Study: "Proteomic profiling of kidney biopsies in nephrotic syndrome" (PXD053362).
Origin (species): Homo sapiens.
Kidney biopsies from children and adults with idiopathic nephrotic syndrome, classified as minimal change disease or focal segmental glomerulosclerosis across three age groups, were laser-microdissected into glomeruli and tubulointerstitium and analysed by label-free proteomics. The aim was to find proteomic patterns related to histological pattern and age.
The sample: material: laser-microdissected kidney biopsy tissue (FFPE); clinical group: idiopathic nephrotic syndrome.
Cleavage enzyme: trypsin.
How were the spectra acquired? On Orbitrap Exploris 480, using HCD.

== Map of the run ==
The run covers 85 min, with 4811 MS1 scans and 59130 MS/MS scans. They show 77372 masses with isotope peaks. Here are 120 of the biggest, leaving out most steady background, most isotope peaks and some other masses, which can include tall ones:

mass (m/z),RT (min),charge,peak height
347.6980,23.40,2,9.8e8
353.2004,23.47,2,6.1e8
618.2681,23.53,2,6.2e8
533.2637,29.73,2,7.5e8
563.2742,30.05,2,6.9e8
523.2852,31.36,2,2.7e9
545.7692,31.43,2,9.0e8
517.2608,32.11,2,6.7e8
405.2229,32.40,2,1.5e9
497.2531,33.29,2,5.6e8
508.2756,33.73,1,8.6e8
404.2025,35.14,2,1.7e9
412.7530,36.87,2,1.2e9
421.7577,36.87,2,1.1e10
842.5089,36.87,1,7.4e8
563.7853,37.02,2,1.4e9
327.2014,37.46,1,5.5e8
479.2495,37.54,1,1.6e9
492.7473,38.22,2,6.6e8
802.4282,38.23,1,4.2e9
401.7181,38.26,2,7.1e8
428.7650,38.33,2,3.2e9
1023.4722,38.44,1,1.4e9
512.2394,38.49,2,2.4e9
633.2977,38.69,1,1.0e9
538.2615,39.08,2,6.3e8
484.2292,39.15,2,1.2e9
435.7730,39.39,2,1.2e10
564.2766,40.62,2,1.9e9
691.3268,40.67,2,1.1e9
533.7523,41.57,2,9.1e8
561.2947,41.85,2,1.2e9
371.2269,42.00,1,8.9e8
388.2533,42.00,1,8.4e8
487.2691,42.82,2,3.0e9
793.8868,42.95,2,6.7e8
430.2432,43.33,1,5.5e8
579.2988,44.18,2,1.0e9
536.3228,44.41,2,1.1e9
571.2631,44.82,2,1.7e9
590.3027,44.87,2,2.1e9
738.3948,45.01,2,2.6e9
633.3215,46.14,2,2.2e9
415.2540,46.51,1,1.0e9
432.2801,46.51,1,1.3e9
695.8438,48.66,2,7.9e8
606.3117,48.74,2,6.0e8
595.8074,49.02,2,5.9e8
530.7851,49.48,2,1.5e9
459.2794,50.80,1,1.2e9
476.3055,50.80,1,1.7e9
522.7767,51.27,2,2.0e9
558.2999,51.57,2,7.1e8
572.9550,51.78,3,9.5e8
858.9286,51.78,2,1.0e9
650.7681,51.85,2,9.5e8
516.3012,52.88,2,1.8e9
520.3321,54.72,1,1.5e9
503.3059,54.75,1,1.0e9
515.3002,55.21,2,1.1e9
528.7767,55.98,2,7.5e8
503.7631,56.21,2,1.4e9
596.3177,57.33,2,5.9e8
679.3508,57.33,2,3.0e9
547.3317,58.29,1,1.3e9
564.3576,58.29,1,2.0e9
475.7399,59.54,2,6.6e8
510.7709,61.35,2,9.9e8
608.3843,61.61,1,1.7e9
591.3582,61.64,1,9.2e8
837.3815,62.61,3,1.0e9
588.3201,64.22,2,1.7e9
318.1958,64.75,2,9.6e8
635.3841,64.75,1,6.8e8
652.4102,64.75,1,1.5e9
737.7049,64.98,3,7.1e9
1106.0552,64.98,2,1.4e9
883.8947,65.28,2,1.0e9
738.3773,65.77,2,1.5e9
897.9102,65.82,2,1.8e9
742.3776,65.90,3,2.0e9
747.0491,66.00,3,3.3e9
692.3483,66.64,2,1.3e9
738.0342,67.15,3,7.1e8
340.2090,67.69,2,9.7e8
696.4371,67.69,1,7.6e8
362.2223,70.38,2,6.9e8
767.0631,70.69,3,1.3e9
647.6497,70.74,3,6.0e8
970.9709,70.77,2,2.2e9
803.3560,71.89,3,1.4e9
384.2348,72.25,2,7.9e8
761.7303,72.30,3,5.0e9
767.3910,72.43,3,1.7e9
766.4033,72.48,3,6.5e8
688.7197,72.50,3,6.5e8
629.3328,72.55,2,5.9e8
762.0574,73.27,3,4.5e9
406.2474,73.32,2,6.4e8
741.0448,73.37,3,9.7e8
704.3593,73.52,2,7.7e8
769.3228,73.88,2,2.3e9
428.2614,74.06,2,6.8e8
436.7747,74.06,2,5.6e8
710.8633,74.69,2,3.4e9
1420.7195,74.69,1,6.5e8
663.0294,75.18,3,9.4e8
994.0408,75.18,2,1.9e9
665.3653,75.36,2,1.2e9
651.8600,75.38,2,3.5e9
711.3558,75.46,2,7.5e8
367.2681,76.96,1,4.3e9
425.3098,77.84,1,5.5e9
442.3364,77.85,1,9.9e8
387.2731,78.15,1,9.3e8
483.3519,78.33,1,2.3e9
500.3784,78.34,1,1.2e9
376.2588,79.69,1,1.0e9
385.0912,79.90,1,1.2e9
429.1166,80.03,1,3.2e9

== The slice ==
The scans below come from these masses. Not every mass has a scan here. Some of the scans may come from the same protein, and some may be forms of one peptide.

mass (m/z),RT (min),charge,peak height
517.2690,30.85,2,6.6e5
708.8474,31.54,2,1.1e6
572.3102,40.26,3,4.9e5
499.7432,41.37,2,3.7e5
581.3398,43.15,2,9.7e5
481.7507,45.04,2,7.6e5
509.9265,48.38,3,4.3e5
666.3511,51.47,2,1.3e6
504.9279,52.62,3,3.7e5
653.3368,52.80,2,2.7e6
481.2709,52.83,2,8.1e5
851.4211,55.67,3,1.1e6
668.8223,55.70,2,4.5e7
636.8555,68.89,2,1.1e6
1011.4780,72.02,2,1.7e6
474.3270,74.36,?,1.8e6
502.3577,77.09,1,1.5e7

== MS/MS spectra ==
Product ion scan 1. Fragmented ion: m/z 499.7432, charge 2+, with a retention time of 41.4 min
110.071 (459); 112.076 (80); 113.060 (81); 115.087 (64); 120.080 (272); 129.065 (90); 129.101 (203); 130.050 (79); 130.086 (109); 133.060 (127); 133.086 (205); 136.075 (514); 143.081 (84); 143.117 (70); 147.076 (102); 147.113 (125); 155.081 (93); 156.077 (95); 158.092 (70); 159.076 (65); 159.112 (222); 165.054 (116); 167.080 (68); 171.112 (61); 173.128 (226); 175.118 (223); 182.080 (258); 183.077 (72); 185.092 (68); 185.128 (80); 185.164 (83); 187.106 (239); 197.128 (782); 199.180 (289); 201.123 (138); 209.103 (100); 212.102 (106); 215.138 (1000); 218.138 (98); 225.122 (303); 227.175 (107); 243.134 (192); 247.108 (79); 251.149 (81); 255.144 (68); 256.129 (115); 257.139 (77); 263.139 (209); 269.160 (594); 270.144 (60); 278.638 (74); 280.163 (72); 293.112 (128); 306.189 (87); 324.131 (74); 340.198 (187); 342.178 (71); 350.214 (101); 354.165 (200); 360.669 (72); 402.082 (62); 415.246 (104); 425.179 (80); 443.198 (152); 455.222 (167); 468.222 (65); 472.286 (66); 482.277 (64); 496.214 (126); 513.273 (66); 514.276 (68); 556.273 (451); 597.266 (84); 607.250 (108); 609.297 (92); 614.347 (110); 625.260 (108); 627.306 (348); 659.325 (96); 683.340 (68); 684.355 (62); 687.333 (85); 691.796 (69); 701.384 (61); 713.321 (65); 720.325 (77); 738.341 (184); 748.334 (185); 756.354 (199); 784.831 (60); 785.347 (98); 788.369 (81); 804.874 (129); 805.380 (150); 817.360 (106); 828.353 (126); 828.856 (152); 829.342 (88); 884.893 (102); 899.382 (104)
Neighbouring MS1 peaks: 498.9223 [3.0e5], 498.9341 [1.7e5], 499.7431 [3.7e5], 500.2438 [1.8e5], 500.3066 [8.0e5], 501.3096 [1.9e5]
Hits: {"ELEATDAHL": 0.99}
Protein: Sulfate anion transporter 1 (SLC26A1, Q9H2B4)
Assignments: 110.071 (imm. H) | 215.138 (a2) | 225.122 (b2-H2O) | 243.134 (b2) | 251.149 (y2-H2O) | 269.160 (y2) | 278.638 (y5++) | 324.131 (DAH internal) | 340.198 (y3) | 354.165 (b3-H2O) | 425.179 (TDAH internal) | 455.222 (y4) | 556.273 (y5) | 609.297 (y6-H2O) | 627.306 (y6) | 738.341 (y7-H2O) | 756.354 (y7)

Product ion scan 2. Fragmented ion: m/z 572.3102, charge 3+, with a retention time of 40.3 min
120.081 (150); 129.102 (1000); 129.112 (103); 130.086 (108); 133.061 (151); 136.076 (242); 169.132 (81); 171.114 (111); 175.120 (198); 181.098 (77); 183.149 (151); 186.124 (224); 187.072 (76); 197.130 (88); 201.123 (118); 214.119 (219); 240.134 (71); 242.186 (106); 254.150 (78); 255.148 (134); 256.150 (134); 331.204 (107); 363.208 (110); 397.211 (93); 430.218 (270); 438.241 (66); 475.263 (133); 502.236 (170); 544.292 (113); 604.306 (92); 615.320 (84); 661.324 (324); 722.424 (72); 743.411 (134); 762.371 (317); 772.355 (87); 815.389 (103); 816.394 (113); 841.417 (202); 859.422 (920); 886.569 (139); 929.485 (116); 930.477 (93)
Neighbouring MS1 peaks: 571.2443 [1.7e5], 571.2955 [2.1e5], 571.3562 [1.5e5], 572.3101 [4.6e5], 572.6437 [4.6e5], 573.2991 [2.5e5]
Hits: {"IKPLGSM[+15.9949]IPTGETQAR": 0.65, "IKP[+15.9949]LGSMIPTGETQAR": 0.30}
The doubt is over which residue is modified.
Protein: Flavin-containing monooxygenase 1 (FMO1, Q01740)
Assignments (best match): 129.112 (imm. R) | 175.120 (y1) | 242.186 (b2) | 363.208 (b7-H2O++) | 430.218 (y8++) | 475.263 (y4) | 502.236 (PLGSM[+15.9949] internal) | 604.306 (y5) | 615.320 (PLGSM[+15.9949]I internal) | 661.324 (y6) | 743.411 (b7) | 762.371 (y7) | 841.417 (y8-H2O) | 859.422 (y8)

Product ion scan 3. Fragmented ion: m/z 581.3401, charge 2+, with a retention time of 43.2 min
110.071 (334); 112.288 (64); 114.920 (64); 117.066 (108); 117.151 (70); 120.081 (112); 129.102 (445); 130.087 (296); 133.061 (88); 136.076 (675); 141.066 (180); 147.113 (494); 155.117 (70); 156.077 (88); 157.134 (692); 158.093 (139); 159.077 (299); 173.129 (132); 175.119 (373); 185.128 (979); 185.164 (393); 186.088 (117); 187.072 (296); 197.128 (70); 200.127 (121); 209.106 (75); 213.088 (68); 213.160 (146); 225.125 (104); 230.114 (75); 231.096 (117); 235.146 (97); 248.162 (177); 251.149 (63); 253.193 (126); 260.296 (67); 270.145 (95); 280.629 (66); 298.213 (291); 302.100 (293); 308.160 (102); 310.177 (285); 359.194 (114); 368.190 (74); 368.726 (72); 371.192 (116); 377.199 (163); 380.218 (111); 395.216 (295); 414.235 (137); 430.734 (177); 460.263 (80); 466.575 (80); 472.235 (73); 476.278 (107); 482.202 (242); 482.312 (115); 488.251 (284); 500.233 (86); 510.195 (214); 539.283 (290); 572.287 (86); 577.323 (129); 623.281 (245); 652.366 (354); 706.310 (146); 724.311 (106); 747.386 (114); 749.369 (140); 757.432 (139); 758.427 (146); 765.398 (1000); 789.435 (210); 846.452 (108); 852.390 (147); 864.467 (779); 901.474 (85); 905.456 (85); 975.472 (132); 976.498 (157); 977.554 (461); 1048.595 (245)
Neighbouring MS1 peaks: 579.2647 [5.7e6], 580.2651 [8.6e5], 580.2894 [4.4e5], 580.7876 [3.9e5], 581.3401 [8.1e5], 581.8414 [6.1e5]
Hits: {"IAIVSTTVETK": 0.99}
Protein: Rab GDP dissociation inhibitor beta (GDI2, P50395)
Assignments: 129.102 (y1-H2O) | 130.087 (y1-NH3) | 147.113 (y1) | 157.134 (a2) | 185.128 (b2) | 248.162 (y2) | 298.213 (b3) | 359.194 (y3-H2O) | 377.199 (y3) | 476.278 (y4) | 577.323 (y5) | 747.386 (y7-H2O) | 765.398 (y7) | 846.452 (y8-H2O) | 864.467 (y8) | 977.554 (y9) | 1048.595 (y10)

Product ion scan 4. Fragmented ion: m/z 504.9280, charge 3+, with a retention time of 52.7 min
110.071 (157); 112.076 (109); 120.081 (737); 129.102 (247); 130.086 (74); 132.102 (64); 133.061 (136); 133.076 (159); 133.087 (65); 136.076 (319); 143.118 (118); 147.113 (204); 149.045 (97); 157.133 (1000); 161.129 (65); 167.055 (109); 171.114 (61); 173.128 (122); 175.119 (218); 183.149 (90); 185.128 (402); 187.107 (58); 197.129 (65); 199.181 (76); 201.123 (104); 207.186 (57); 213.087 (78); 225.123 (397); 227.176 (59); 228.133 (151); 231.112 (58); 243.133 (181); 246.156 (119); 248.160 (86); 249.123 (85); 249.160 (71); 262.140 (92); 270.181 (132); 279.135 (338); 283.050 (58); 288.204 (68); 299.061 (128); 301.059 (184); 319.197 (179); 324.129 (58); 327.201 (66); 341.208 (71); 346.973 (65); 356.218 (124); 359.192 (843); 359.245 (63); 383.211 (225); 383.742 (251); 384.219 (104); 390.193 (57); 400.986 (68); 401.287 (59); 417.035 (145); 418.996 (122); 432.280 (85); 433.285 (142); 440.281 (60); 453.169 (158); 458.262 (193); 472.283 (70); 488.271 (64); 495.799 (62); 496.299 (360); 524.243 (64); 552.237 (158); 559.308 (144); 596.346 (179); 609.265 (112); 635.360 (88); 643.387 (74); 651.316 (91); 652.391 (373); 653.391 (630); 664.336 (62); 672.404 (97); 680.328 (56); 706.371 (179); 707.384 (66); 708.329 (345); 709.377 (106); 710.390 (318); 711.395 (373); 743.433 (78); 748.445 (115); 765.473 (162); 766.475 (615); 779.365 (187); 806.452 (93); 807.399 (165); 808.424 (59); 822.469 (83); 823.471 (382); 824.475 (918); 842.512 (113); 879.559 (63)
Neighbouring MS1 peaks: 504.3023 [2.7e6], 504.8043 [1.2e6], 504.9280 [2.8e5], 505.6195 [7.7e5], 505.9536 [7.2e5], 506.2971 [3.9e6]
Hits: {"EGHEVVGVFTVPDK": 0.98}
Protein: Cytosolic 10-formyltetrahydrofolate dehydrogenase (ALDH1L1, O75891)
Assignments: 110.071 (imm. H) | 120.081 (imm. F) | 129.102 (y1-H2O) | 130.086 (y1-NH3) | 147.113 (y1) | 262.140 (y2) | 324.129 (b3) | 359.192 (y3) | 453.169 (b4) | 458.262 (y4) | 524.243 (a5) | 552.237 (b5) | 559.308 (y5) | 651.316 (b6) | 706.371 (y6) | 708.329 (b7) | 807.399 (b8)

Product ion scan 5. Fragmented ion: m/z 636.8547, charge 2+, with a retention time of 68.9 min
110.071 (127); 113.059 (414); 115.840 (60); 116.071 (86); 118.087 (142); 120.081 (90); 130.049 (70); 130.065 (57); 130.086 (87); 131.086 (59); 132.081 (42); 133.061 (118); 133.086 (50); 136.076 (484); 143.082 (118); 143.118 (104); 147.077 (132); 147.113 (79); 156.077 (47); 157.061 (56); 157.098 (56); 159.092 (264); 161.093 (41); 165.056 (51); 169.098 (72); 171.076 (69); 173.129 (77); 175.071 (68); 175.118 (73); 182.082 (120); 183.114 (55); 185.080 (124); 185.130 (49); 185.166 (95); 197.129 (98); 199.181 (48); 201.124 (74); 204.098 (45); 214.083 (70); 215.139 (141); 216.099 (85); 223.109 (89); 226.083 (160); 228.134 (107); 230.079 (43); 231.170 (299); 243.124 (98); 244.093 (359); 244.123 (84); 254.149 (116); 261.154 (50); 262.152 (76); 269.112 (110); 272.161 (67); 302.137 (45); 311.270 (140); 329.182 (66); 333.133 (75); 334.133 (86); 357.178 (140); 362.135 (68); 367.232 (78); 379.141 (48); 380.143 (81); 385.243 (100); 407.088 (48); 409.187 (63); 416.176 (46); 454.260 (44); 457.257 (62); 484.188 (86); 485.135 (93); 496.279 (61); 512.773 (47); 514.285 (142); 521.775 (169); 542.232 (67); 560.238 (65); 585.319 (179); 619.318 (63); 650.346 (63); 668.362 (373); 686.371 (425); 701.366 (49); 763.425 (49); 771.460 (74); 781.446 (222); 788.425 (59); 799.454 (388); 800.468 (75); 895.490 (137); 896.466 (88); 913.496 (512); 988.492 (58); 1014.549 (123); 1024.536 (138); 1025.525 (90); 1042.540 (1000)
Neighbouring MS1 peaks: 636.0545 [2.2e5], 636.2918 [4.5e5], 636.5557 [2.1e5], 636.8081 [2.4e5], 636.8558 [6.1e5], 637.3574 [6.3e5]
Hits: {"EK[+14.0157]LEATINELV": 0.60, "E[+14.0157]KLEATINELV": 0.30}
The doubt is over which residue is modified.
Protein: Thioredoxin (TXN, P10599)
Assignments (best match): 118.087 (y1) | 197.129 (TI-H2O internal) | 215.139 (TI internal) | 216.099 (NE-CO internal) | 226.083 (NE-H2O internal) | 228.134 (IN internal) | 231.170 (y2) | 244.093 (NE internal) | 254.149 (b2-H2O) | 272.161 (b2) | 302.137 (EAT internal) | 329.182 (TIN internal) | 357.178 (INE internal) | 367.232 (b3-H2O) | 385.243 (b3) | 457.257 (b8++) | 496.279 (b4-H2O) | 512.773 (b9-H2O++) | 514.285 (b4) | 521.775 (b9++) | 585.319 (b5) | 668.362 (b6-H2O) | 686.371 (b6) | 771.460 (a7) | 781.446 (b7-H2O) | 799.454 (b7) | 895.490 (b8-H2O) | 896.466 (b8-NH3) | 913.496 (b8) | 1014.549 (a9) | 1024.536 (b9-H2O) | 1025.525 (b9-NH3) | 1042.540 (b9)

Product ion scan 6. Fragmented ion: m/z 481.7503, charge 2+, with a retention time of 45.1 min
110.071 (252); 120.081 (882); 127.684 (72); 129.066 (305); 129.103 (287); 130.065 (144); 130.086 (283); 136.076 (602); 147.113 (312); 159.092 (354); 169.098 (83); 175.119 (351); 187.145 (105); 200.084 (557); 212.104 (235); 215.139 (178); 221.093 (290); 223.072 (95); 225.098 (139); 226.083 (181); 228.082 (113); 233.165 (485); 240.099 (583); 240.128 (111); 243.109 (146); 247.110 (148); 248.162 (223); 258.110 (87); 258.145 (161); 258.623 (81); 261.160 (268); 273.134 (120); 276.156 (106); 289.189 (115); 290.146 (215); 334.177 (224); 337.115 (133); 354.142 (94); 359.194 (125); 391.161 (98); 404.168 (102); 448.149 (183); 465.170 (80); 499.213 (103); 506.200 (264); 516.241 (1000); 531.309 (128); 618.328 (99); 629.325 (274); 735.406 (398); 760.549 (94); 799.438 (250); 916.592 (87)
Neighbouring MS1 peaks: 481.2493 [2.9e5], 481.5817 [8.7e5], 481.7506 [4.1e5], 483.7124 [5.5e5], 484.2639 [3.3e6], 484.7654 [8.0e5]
Hits: {"YGLIPEDR": 0.99}
Protein: Flavin-containing monooxygenase 1 (FMO1, Q01740)
Assignments: 136.076 (imm. Y) | 175.119 (y1) | 221.093 (b2) | 258.623 (y4++) | 290.146 (y2) | 334.177 (b3) | 499.213 (y4-NH3) | 516.241 (y4) | 629.325 (y5) | 799.438 (y7)

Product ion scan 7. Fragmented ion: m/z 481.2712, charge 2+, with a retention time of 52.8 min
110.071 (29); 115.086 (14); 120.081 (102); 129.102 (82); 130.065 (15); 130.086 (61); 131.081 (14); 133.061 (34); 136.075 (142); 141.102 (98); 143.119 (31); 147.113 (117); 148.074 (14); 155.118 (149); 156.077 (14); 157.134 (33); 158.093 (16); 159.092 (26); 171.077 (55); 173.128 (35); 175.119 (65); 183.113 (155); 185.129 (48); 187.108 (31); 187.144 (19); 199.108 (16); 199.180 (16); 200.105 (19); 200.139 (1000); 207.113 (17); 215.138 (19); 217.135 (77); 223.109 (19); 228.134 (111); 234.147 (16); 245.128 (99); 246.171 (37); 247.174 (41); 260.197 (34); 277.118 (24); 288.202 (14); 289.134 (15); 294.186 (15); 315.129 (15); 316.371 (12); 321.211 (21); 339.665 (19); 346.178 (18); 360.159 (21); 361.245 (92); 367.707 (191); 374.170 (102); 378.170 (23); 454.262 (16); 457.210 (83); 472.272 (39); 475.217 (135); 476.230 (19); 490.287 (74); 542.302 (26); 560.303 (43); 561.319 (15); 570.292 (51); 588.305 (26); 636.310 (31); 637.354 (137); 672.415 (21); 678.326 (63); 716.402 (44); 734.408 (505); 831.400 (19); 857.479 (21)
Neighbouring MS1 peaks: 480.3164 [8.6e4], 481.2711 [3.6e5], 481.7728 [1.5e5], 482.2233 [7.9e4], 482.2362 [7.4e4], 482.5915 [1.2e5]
Hits: {"NIPFETLK": 0.99}
Protein: Adenylate kinase 4, mitochondrial (AK4, P27144)
Assignments: 120.081 (imm. F) | 129.102 (y1-H2O) | 130.086 (y1-NH3) | 147.113 (y1) | 187.144 (TL-CO internal) | 200.139 (a2) | 215.138 (TL internal) | 217.135 (PF-CO internal) | 228.134 (b2) | 245.128 (PF internal) | 260.197 (y2) | 277.118 (FE internal) | 361.245 (y3) | 367.707 (y6++) | 374.170 (PFE internal) | 475.217 (PFET internal) | 490.287 (y4) | 588.305 (PFETL internal) | 637.354 (y5) | 716.402 (y6-H2O) | 734.408 (y6)

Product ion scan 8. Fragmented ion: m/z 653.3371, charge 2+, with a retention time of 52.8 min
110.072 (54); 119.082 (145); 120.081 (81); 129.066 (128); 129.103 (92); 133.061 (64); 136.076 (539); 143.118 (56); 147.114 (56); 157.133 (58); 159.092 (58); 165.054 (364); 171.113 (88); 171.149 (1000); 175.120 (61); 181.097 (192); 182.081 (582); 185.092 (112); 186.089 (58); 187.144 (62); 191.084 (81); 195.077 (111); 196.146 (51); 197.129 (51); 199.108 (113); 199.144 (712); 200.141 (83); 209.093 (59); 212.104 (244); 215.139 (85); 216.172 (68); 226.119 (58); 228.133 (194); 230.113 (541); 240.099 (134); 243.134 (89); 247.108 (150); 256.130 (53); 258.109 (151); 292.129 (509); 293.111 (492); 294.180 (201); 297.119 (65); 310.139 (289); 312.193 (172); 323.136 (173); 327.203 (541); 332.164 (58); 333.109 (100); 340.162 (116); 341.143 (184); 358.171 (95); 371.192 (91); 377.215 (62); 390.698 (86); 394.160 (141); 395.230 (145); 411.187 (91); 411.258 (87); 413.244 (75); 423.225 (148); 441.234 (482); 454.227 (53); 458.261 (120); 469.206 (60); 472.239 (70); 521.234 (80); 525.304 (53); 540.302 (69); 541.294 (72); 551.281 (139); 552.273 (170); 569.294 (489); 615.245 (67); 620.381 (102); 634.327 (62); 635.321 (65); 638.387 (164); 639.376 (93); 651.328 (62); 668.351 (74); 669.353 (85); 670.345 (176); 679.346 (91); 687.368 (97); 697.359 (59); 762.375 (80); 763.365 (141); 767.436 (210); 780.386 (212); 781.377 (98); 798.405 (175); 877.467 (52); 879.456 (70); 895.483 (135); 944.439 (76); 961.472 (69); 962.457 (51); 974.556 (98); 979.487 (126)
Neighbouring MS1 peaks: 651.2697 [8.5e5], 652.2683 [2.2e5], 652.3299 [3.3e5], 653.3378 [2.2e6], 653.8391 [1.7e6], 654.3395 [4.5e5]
Hits: {"VVQPTLEQTQY": 0.99}
Protein: Diamine oxidase [copper-containing] (AOC1, P19801)
Assignments: 136.076 (imm. Y) | 171.149 (a2) | 182.081 (y1) | 199.144 (b2) | 292.129 (y2-H2O) | 293.111 (y2-NH3) | 294.180 (PTL-H2O internal) | 310.139 (y2) | 312.193 (PTL internal) | 327.203 (b3) | 340.162 (QTQ-H2O internal) | 358.171 (QTQ internal) | 371.192 (LEQ internal) | 394.160 (y3-NH3) | 411.187 (y3) | 441.234 (PTLE internal) | 472.239 (TLEQ internal) | 521.234 (y4-H2O) | 525.304 (b5) | 569.294 (PTLEQ internal) | 620.381 (b6-H2O) | 638.387 (b6) | 670.345 (PTLEQT internal) | 763.365 (y6-H2O) | 767.436 (b7) | 781.377 (y6) | 895.483 (b8) | 961.472 (y8-H2O)

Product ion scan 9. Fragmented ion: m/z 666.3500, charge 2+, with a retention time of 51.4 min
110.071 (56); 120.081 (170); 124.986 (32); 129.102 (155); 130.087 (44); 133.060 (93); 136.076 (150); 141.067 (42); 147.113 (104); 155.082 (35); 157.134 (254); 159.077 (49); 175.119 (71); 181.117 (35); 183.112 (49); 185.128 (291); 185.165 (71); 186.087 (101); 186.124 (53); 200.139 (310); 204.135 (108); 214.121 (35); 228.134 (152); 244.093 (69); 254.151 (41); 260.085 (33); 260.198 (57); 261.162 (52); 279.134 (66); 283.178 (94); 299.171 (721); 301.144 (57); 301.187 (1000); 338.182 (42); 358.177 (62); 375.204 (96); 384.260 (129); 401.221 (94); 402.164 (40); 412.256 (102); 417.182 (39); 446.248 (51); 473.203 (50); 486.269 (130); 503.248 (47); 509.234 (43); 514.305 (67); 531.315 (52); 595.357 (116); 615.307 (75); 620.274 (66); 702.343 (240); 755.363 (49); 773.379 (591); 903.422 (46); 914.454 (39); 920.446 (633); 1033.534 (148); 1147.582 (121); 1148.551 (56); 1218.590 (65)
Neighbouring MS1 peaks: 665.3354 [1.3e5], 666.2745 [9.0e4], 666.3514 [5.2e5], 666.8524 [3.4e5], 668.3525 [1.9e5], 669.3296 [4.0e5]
Hits: {"LANLFASEGQPGK": 0.99}
Protein: Ester hydrolase C11orf54 (C11orf54, Q9H0W9)
Assignments: 120.081 (imm. F) | 129.102 (y1-H2O) | 130.087 (y1-NH3) | 141.067 (AS-H2O internal) | 147.113 (y1) | 155.082 (PG internal) | 157.134 (a2) | 159.077 (AS internal) | 185.128 (b2) | 186.087 (AN internal) | 186.124 (y2-H2O) | 200.139 (NL-CO internal) | 204.135 (y2) | 228.134 (NL internal) | 261.162 (LF internal) | 283.178 (y3-H2O) | 299.171 (b3) | 301.187 (y3) | 375.204 (NLF internal) | 384.260 (a4) | 402.164 (SEGQ internal) | 412.256 (b4) | 486.269 (y5) | 615.307 (y6) | 702.343 (y7) | 755.363 (y8-H2O) | 773.379 (y8) | 903.422 (y9-NH3) | 920.446 (y9) | 1033.534 (y10) | 1147.582 (y11)

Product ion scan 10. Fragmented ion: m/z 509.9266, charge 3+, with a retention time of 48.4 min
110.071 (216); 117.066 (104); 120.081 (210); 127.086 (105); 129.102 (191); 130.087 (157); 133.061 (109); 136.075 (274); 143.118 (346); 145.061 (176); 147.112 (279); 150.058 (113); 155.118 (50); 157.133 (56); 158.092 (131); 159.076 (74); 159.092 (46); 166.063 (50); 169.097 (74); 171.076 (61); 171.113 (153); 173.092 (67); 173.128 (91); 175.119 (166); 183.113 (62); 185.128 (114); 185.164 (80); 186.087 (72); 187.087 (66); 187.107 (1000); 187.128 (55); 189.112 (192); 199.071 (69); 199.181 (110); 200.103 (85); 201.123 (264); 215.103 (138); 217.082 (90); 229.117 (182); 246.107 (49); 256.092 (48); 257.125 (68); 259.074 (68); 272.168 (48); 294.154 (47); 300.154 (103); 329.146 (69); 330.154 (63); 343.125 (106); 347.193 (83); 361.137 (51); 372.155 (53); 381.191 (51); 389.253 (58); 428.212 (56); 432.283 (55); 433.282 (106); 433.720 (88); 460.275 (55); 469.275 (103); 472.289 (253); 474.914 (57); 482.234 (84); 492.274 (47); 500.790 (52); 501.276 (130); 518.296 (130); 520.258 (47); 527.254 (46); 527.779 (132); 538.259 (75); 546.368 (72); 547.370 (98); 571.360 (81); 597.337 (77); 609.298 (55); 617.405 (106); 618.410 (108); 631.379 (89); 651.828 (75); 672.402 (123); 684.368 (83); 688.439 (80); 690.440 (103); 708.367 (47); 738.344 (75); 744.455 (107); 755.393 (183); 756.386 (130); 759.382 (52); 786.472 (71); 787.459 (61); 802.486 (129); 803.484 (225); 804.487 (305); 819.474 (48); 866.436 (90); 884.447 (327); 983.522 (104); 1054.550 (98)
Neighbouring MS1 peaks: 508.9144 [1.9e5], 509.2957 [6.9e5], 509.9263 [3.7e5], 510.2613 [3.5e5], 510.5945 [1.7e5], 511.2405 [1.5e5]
Hits: {"SGTDIAVEASHLAEK": 0.99}
Protein: Flavin-containing monooxygenase 1 (FMO1, Q01740)
Assignments: 110.071 (imm. H) | 117.066 (a2) | 129.102 (y1-H2O) | 130.087 (y1-NH3) | 145.061 (b2) | 147.112 (y1) | 246.107 (b3) | 300.154 (DIA internal) | 343.125 (b4-H2O) | 347.193 (y3) | 361.137 (b4) | 433.720 (y8-H2O++) | 460.275 (y4) | 527.254 (b6-H2O) | 527.779 (y10++) | 597.337 (y5) | 684.368 (y6) | 755.393 (y7) | 866.436 (y8-H2O) | 884.447 (y8) | 983.522 (y9) | 1054.550 (y10)

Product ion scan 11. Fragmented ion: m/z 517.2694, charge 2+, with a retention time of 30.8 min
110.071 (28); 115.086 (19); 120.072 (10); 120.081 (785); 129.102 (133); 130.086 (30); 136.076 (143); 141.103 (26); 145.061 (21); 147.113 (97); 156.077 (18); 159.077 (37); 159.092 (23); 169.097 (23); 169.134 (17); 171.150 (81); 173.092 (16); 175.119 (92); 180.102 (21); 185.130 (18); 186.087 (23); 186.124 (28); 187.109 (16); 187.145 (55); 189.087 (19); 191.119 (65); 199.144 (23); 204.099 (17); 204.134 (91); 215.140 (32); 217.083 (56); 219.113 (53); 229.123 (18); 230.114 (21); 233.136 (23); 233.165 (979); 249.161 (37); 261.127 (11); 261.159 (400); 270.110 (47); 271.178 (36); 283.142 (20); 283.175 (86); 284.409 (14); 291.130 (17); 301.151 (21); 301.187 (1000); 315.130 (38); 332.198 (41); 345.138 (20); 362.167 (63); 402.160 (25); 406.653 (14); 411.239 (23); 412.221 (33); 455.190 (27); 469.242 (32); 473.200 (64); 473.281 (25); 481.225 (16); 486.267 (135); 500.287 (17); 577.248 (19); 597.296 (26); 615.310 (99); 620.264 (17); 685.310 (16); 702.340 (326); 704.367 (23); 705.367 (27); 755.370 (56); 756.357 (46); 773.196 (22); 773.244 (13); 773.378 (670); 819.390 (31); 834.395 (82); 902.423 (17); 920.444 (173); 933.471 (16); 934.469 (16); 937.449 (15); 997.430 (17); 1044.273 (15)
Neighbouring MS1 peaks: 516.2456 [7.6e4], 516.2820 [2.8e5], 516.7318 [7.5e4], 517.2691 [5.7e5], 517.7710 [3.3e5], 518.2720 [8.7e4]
Against scan 9, this peptide measures about 298.16 Da lighter. Recurring here: scan 9's y1, y2, y3, y5, y6, y7, y8 and y9.
Hits: {"LFASEGQPGK": 0.99}
Protein: Ester hydrolase C11orf54 (C11orf54, Q9H0W9)
Assignments: 120.081 (imm. F) | 129.102 (y1-H2O) | 130.086 (y1-NH3) | 147.113 (y1) | 159.077 (AS internal) | 186.087 (GQ internal) | 186.124 (y2-H2O) | 187.109 (y2-NH3) | 189.087 (SE-CO internal) | 191.119 (FA-CO internal) | 204.134 (y2) | 217.083 (SE internal) | 219.113 (FA internal) | 233.165 (a2) | 261.159 (b2) | 283.142 (GQP internal) | 283.175 (y3-H2O) | 301.187 (y3) | 315.130 (EGQ internal) | 332.198 (b3) | 345.138 (ASEG internal) | 402.160 (SEGQ internal) | 412.221 (y4-NH3) | 469.242 (y5-NH3) | 486.267 (y5) | 597.296 (y6-H2O) | 615.310 (y6) | 685.310 (y7-NH3) | 702.340 (y7) | 755.370 (y8-H2O) | 756.357 (y8-NH3) | 773.378 (y8) | 920.444 (y9)

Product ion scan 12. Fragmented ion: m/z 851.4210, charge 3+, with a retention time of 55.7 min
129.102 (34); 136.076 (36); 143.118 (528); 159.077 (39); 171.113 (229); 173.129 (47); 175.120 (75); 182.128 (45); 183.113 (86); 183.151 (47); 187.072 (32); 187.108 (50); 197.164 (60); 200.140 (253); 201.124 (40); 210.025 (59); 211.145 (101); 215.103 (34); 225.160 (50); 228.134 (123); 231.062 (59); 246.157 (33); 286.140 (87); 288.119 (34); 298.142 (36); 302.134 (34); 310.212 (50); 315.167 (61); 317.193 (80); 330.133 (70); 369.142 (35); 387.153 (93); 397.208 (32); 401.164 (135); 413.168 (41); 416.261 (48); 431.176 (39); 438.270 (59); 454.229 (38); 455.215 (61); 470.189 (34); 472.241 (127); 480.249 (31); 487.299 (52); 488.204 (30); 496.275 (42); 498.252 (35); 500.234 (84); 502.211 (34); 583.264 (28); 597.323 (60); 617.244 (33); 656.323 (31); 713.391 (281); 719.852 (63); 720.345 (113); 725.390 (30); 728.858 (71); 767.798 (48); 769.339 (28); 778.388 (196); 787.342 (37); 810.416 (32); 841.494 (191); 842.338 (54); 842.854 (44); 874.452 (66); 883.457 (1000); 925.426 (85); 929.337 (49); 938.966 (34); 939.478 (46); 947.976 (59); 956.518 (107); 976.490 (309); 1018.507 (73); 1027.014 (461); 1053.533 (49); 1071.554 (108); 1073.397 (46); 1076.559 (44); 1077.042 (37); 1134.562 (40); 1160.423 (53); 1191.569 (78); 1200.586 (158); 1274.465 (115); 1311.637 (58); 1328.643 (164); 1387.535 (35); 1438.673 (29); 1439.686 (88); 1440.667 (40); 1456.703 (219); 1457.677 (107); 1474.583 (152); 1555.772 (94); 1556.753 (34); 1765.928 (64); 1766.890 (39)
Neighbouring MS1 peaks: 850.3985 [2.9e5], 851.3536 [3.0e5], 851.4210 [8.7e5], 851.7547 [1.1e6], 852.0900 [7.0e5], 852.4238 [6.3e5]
Hits: {"GIDDVTGEPLVQQEDDKPEAVAAR": 0.99}
Protein: Adenylate kinase 4, mitochondrial (AK4, P27144)
Assignments: 143.118 (a2) | 159.077 (TG internal) | 171.113 (b2) | 173.129 (VT-CO internal) | 175.120 (y1) | 183.113 (VT-H2O internal) | 183.151 (PL-CO internal) | 187.072 (GE internal) | 187.108 (DV-CO internal) | 200.140 (VQ-CO internal) | 201.124 (VT internal) | 211.145 (PL internal) | 215.103 (DV internal) | 228.134 (VQ internal) | 231.062 (DD internal) | 246.157 (y2) | 286.140 (b3) | 288.119 (TGE internal) | 298.142 (PEA internal) | 310.212 (PLV internal) | 317.193 (y3) | 397.208 (GEPL internal) | 401.164 (b4) | 416.261 (y4) | 431.176 (DDVT internal) | 438.270 (PLVQ internal) | 472.241 (a5) | 487.299 (y5) | 500.234 (b5) | 583.264 (b6-H2O) | 713.391 (y7) | 719.852 (y13-H2O++) | 720.345 (y13-NH3++) | 728.858 (y13++) | 769.339 (b8-H2O) | 778.388 (y14++) | 787.342 (b8) | 841.494 (y8) | 874.452 (y16-H2O++) | 883.457 (y16++) | 938.966 (y17-H2O++) | 939.478 (y9-NH3) | 947.976 (y17++) | 956.518 (y9) | 976.490 (y18++) | 1018.507 (y19-NH3++) | 1027.014 (y19++) | 1053.533 (y10-H2O) | 1071.554 (y10) | 1076.559 (y20++) | 1191.569 (y22++) | 1200.586 (y11) | 1328.643 (y12) | 1438.673 (y13-H2O) | 1439.686 (y13-NH3) | 1456.703 (y13) | 1555.772 (y14) | 1765.928 (y16)

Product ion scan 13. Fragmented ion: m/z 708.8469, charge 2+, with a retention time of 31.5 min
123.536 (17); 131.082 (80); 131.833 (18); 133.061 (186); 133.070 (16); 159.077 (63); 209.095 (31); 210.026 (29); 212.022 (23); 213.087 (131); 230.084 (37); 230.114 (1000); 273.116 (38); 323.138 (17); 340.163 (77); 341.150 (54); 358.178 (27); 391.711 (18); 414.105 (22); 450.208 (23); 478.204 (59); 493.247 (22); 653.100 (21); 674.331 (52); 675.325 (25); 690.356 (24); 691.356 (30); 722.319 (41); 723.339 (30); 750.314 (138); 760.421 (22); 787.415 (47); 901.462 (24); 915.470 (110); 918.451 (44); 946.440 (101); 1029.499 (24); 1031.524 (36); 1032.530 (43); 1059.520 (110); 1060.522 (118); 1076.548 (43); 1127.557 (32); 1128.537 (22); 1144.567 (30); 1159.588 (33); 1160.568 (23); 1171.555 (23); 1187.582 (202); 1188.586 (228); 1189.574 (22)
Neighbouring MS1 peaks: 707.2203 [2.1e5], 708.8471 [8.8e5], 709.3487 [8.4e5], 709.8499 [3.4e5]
Hits: {"SANPQDHPVIQPN": 0.99}
Protein: Choline dehydrogenase, mitochondrial (CHDH, Q8NE62)
Assignments: 131.082 (a2) | 133.061 (y1) | 159.077 (b2) | 213.087 (y2-NH3) | 230.114 (y2) | 273.116 (b3) | 340.163 (y3-H2O) | 341.150 (y3-NH3) | 358.178 (y3) | 478.204 (PQDH internal) | 674.331 (PQDHPV internal) | 722.319 (a7) | 750.314 (b7) | 787.415 (y7-NH3) | 901.462 (y8-H2O) | 946.440 (b9) | 1029.499 (y9-H2O) | 1031.524 (a10) | 1032.530 (a10 iso1) | 1059.520 (b10) | 1060.522 (b10 iso1) | 1127.557 (y10-NH3) | 1144.567 (y10) | 1159.588 (a11) | 1187.582 (b11) | 1188.586 (b11 iso1)

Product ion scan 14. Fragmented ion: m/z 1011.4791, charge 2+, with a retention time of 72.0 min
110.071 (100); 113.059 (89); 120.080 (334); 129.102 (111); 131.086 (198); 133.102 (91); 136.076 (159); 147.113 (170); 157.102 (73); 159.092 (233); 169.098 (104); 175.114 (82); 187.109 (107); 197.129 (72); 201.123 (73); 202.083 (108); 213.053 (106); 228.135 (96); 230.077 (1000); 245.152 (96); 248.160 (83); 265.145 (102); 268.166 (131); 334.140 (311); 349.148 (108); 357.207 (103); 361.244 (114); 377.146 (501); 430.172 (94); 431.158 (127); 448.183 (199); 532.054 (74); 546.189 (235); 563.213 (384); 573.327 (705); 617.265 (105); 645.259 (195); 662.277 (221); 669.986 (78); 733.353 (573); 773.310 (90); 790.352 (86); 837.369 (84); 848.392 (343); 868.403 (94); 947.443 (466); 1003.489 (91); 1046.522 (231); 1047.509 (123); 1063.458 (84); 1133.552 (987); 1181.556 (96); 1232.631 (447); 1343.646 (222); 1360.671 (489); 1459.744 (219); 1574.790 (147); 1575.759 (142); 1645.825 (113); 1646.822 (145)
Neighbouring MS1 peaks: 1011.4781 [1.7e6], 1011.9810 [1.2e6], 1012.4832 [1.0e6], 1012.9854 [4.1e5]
Hits: {"DNFADVQVSVVDC[+57.0215]PDLTK": 0.99}
Protein: Ester hydrolase C11orf54 (C11orf54, Q9H0W9)
Assignments: 120.080 (imm. F) | 129.102 (y1-H2O) | 147.113 (y1) | 169.098 (VS-H2O internal) | 187.109 (VS internal) | 202.083 (a2) | 213.053 (b2-NH3) | 228.135 (VQ internal) | 230.077 (b2) | 248.160 (y2) | 334.140 (FAD internal) | 349.148 (a3) | 361.244 (y3) | 377.146 (b3) | 430.172 (b4-H2O) | 431.158 (b4-NH3) | 448.183 (b4) | 546.189 (b5-NH3) | 563.213 (b5) | 573.327 (y5) | 645.259 (b6-NH3) | 662.277 (b6) | 733.353 (y6) | 773.310 (b7-NH3) | 790.352 (b7) | 848.392 (y7) | 947.443 (y8) | 1046.522 (y9) | 1133.552 (y10) | 1232.631 (y11) | 1343.646 (y12-NH3) | 1360.671 (y12) | 1459.744 (y13) | 1574.790 (y14) | 1645.825 (y15) | 1646.822 (y15 iso1)

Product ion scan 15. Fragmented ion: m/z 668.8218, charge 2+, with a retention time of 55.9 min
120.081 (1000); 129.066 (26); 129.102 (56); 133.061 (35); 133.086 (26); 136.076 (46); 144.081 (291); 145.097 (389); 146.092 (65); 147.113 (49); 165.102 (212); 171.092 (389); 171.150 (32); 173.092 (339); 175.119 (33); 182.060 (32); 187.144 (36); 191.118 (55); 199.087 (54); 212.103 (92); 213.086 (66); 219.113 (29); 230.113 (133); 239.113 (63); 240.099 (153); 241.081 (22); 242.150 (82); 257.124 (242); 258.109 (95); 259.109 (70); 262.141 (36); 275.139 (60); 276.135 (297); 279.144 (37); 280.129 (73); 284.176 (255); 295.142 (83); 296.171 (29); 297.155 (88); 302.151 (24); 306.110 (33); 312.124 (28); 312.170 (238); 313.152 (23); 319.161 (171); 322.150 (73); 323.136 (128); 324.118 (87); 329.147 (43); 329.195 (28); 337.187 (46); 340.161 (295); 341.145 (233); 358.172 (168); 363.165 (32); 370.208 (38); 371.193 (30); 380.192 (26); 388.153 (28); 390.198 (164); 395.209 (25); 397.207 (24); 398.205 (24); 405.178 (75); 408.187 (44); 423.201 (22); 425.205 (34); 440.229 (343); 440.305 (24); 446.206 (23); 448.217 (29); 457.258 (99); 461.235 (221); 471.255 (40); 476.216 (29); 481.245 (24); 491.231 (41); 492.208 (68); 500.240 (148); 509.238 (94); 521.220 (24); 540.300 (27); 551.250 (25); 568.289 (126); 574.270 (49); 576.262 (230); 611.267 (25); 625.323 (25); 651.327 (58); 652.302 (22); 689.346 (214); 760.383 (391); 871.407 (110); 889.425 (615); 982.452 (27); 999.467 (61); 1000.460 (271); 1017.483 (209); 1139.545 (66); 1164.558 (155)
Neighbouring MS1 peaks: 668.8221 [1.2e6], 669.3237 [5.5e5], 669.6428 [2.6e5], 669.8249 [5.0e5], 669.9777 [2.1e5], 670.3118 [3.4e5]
Hits: {"TAFQEALDAAGDK": 0.99}
Protein: Thioredoxin (TXN, P10599)
Assignments: 120.081 (imm. F) | 129.066 (AG internal) | 129.102 (y1-H2O) | 145.097 (a2) | 147.113 (y1) | 173.092 (b2) | 191.118 (AF-CO internal) | 219.113 (AF internal) | 230.113 (QE-CO internal) | 240.099 (QE-H2O internal) | 258.109 (QE internal) | 262.141 (y2) | 276.135 (FQ internal) | 302.151 (b3-H2O) | 319.161 (y3) | 329.147 (QEA internal) | 371.193 (ALDA internal) | 390.198 (y4) | 405.178 (FQE internal) | 448.217 (b4) | 461.235 (y5) | 476.216 (AFQE internal) | 500.240 (y10-H2O++) | 574.270 (y11-NH3++) | 576.262 (y6) | 689.346 (y7) | 760.383 (y8) | 871.407 (y9-H2O) | 889.425 (y9) | 999.467 (y10-H2O) | 1017.483 (y10) | 1164.558 (y11)

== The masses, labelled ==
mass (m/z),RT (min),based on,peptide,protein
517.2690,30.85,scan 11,LFASEGQPGK,C11orf54
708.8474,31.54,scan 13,SANPQDHPVIQPN,CHDH
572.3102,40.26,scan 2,IKPLGSM[+15.9949]IPTGETQAR (site uncertain),FMO1
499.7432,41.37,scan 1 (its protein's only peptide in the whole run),ELEATDAHL,SLC26A1 (rests on one peptide)
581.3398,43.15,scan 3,IAIVSTTVETK,GDI2
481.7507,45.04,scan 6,YGLIPEDR,FMO1
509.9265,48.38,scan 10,SGTDIAVEASHLAEK,FMO1
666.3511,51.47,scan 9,LANLFASEGQPGK,C11orf54
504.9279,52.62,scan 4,EGHEVVGVFTVPDK,ALDH1L1
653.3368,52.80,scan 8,VVQPTLEQTQY,AOC1
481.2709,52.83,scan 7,NIPFETLK,AK4
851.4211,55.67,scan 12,GIDDVTGEPLVQQEDDKPEAVAAR,AK4
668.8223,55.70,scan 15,TAFQEALDAAGDK,TXN
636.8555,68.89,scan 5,EK[+14.0157]LEATINELV (site uncertain),TXN
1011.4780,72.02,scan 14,DNFADVQVSVVDC[+57.0215]PDLTK,C11orf54
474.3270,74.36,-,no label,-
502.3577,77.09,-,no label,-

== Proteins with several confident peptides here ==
- Scans 2, 6 and 10: 3 peptides of Flavin-containing monooxygenase 1 (FMO1, Q01740). These scans cover residues 195-209, 269-276 and 372-387 of its 532 residues.
- Scans 5 and 15: 2 peptides of Thioredoxin (TXN, P10599). These scans cover residues 9-21 and 95-105 of its 105 residues.
- Scans 7 and 12: 2 peptides of Adenylate kinase 4, mitochondrial (AK4, P27144). These scans cover residues 113-120 and 147-170 of its 223 residues.
- Scans 9, 11 and 14: 3 peptides of Ester hydrolase C11orf54 (C11orf54, Q9H0W9). These scans cover residues 26-43 and 157-169 of its 315 residues.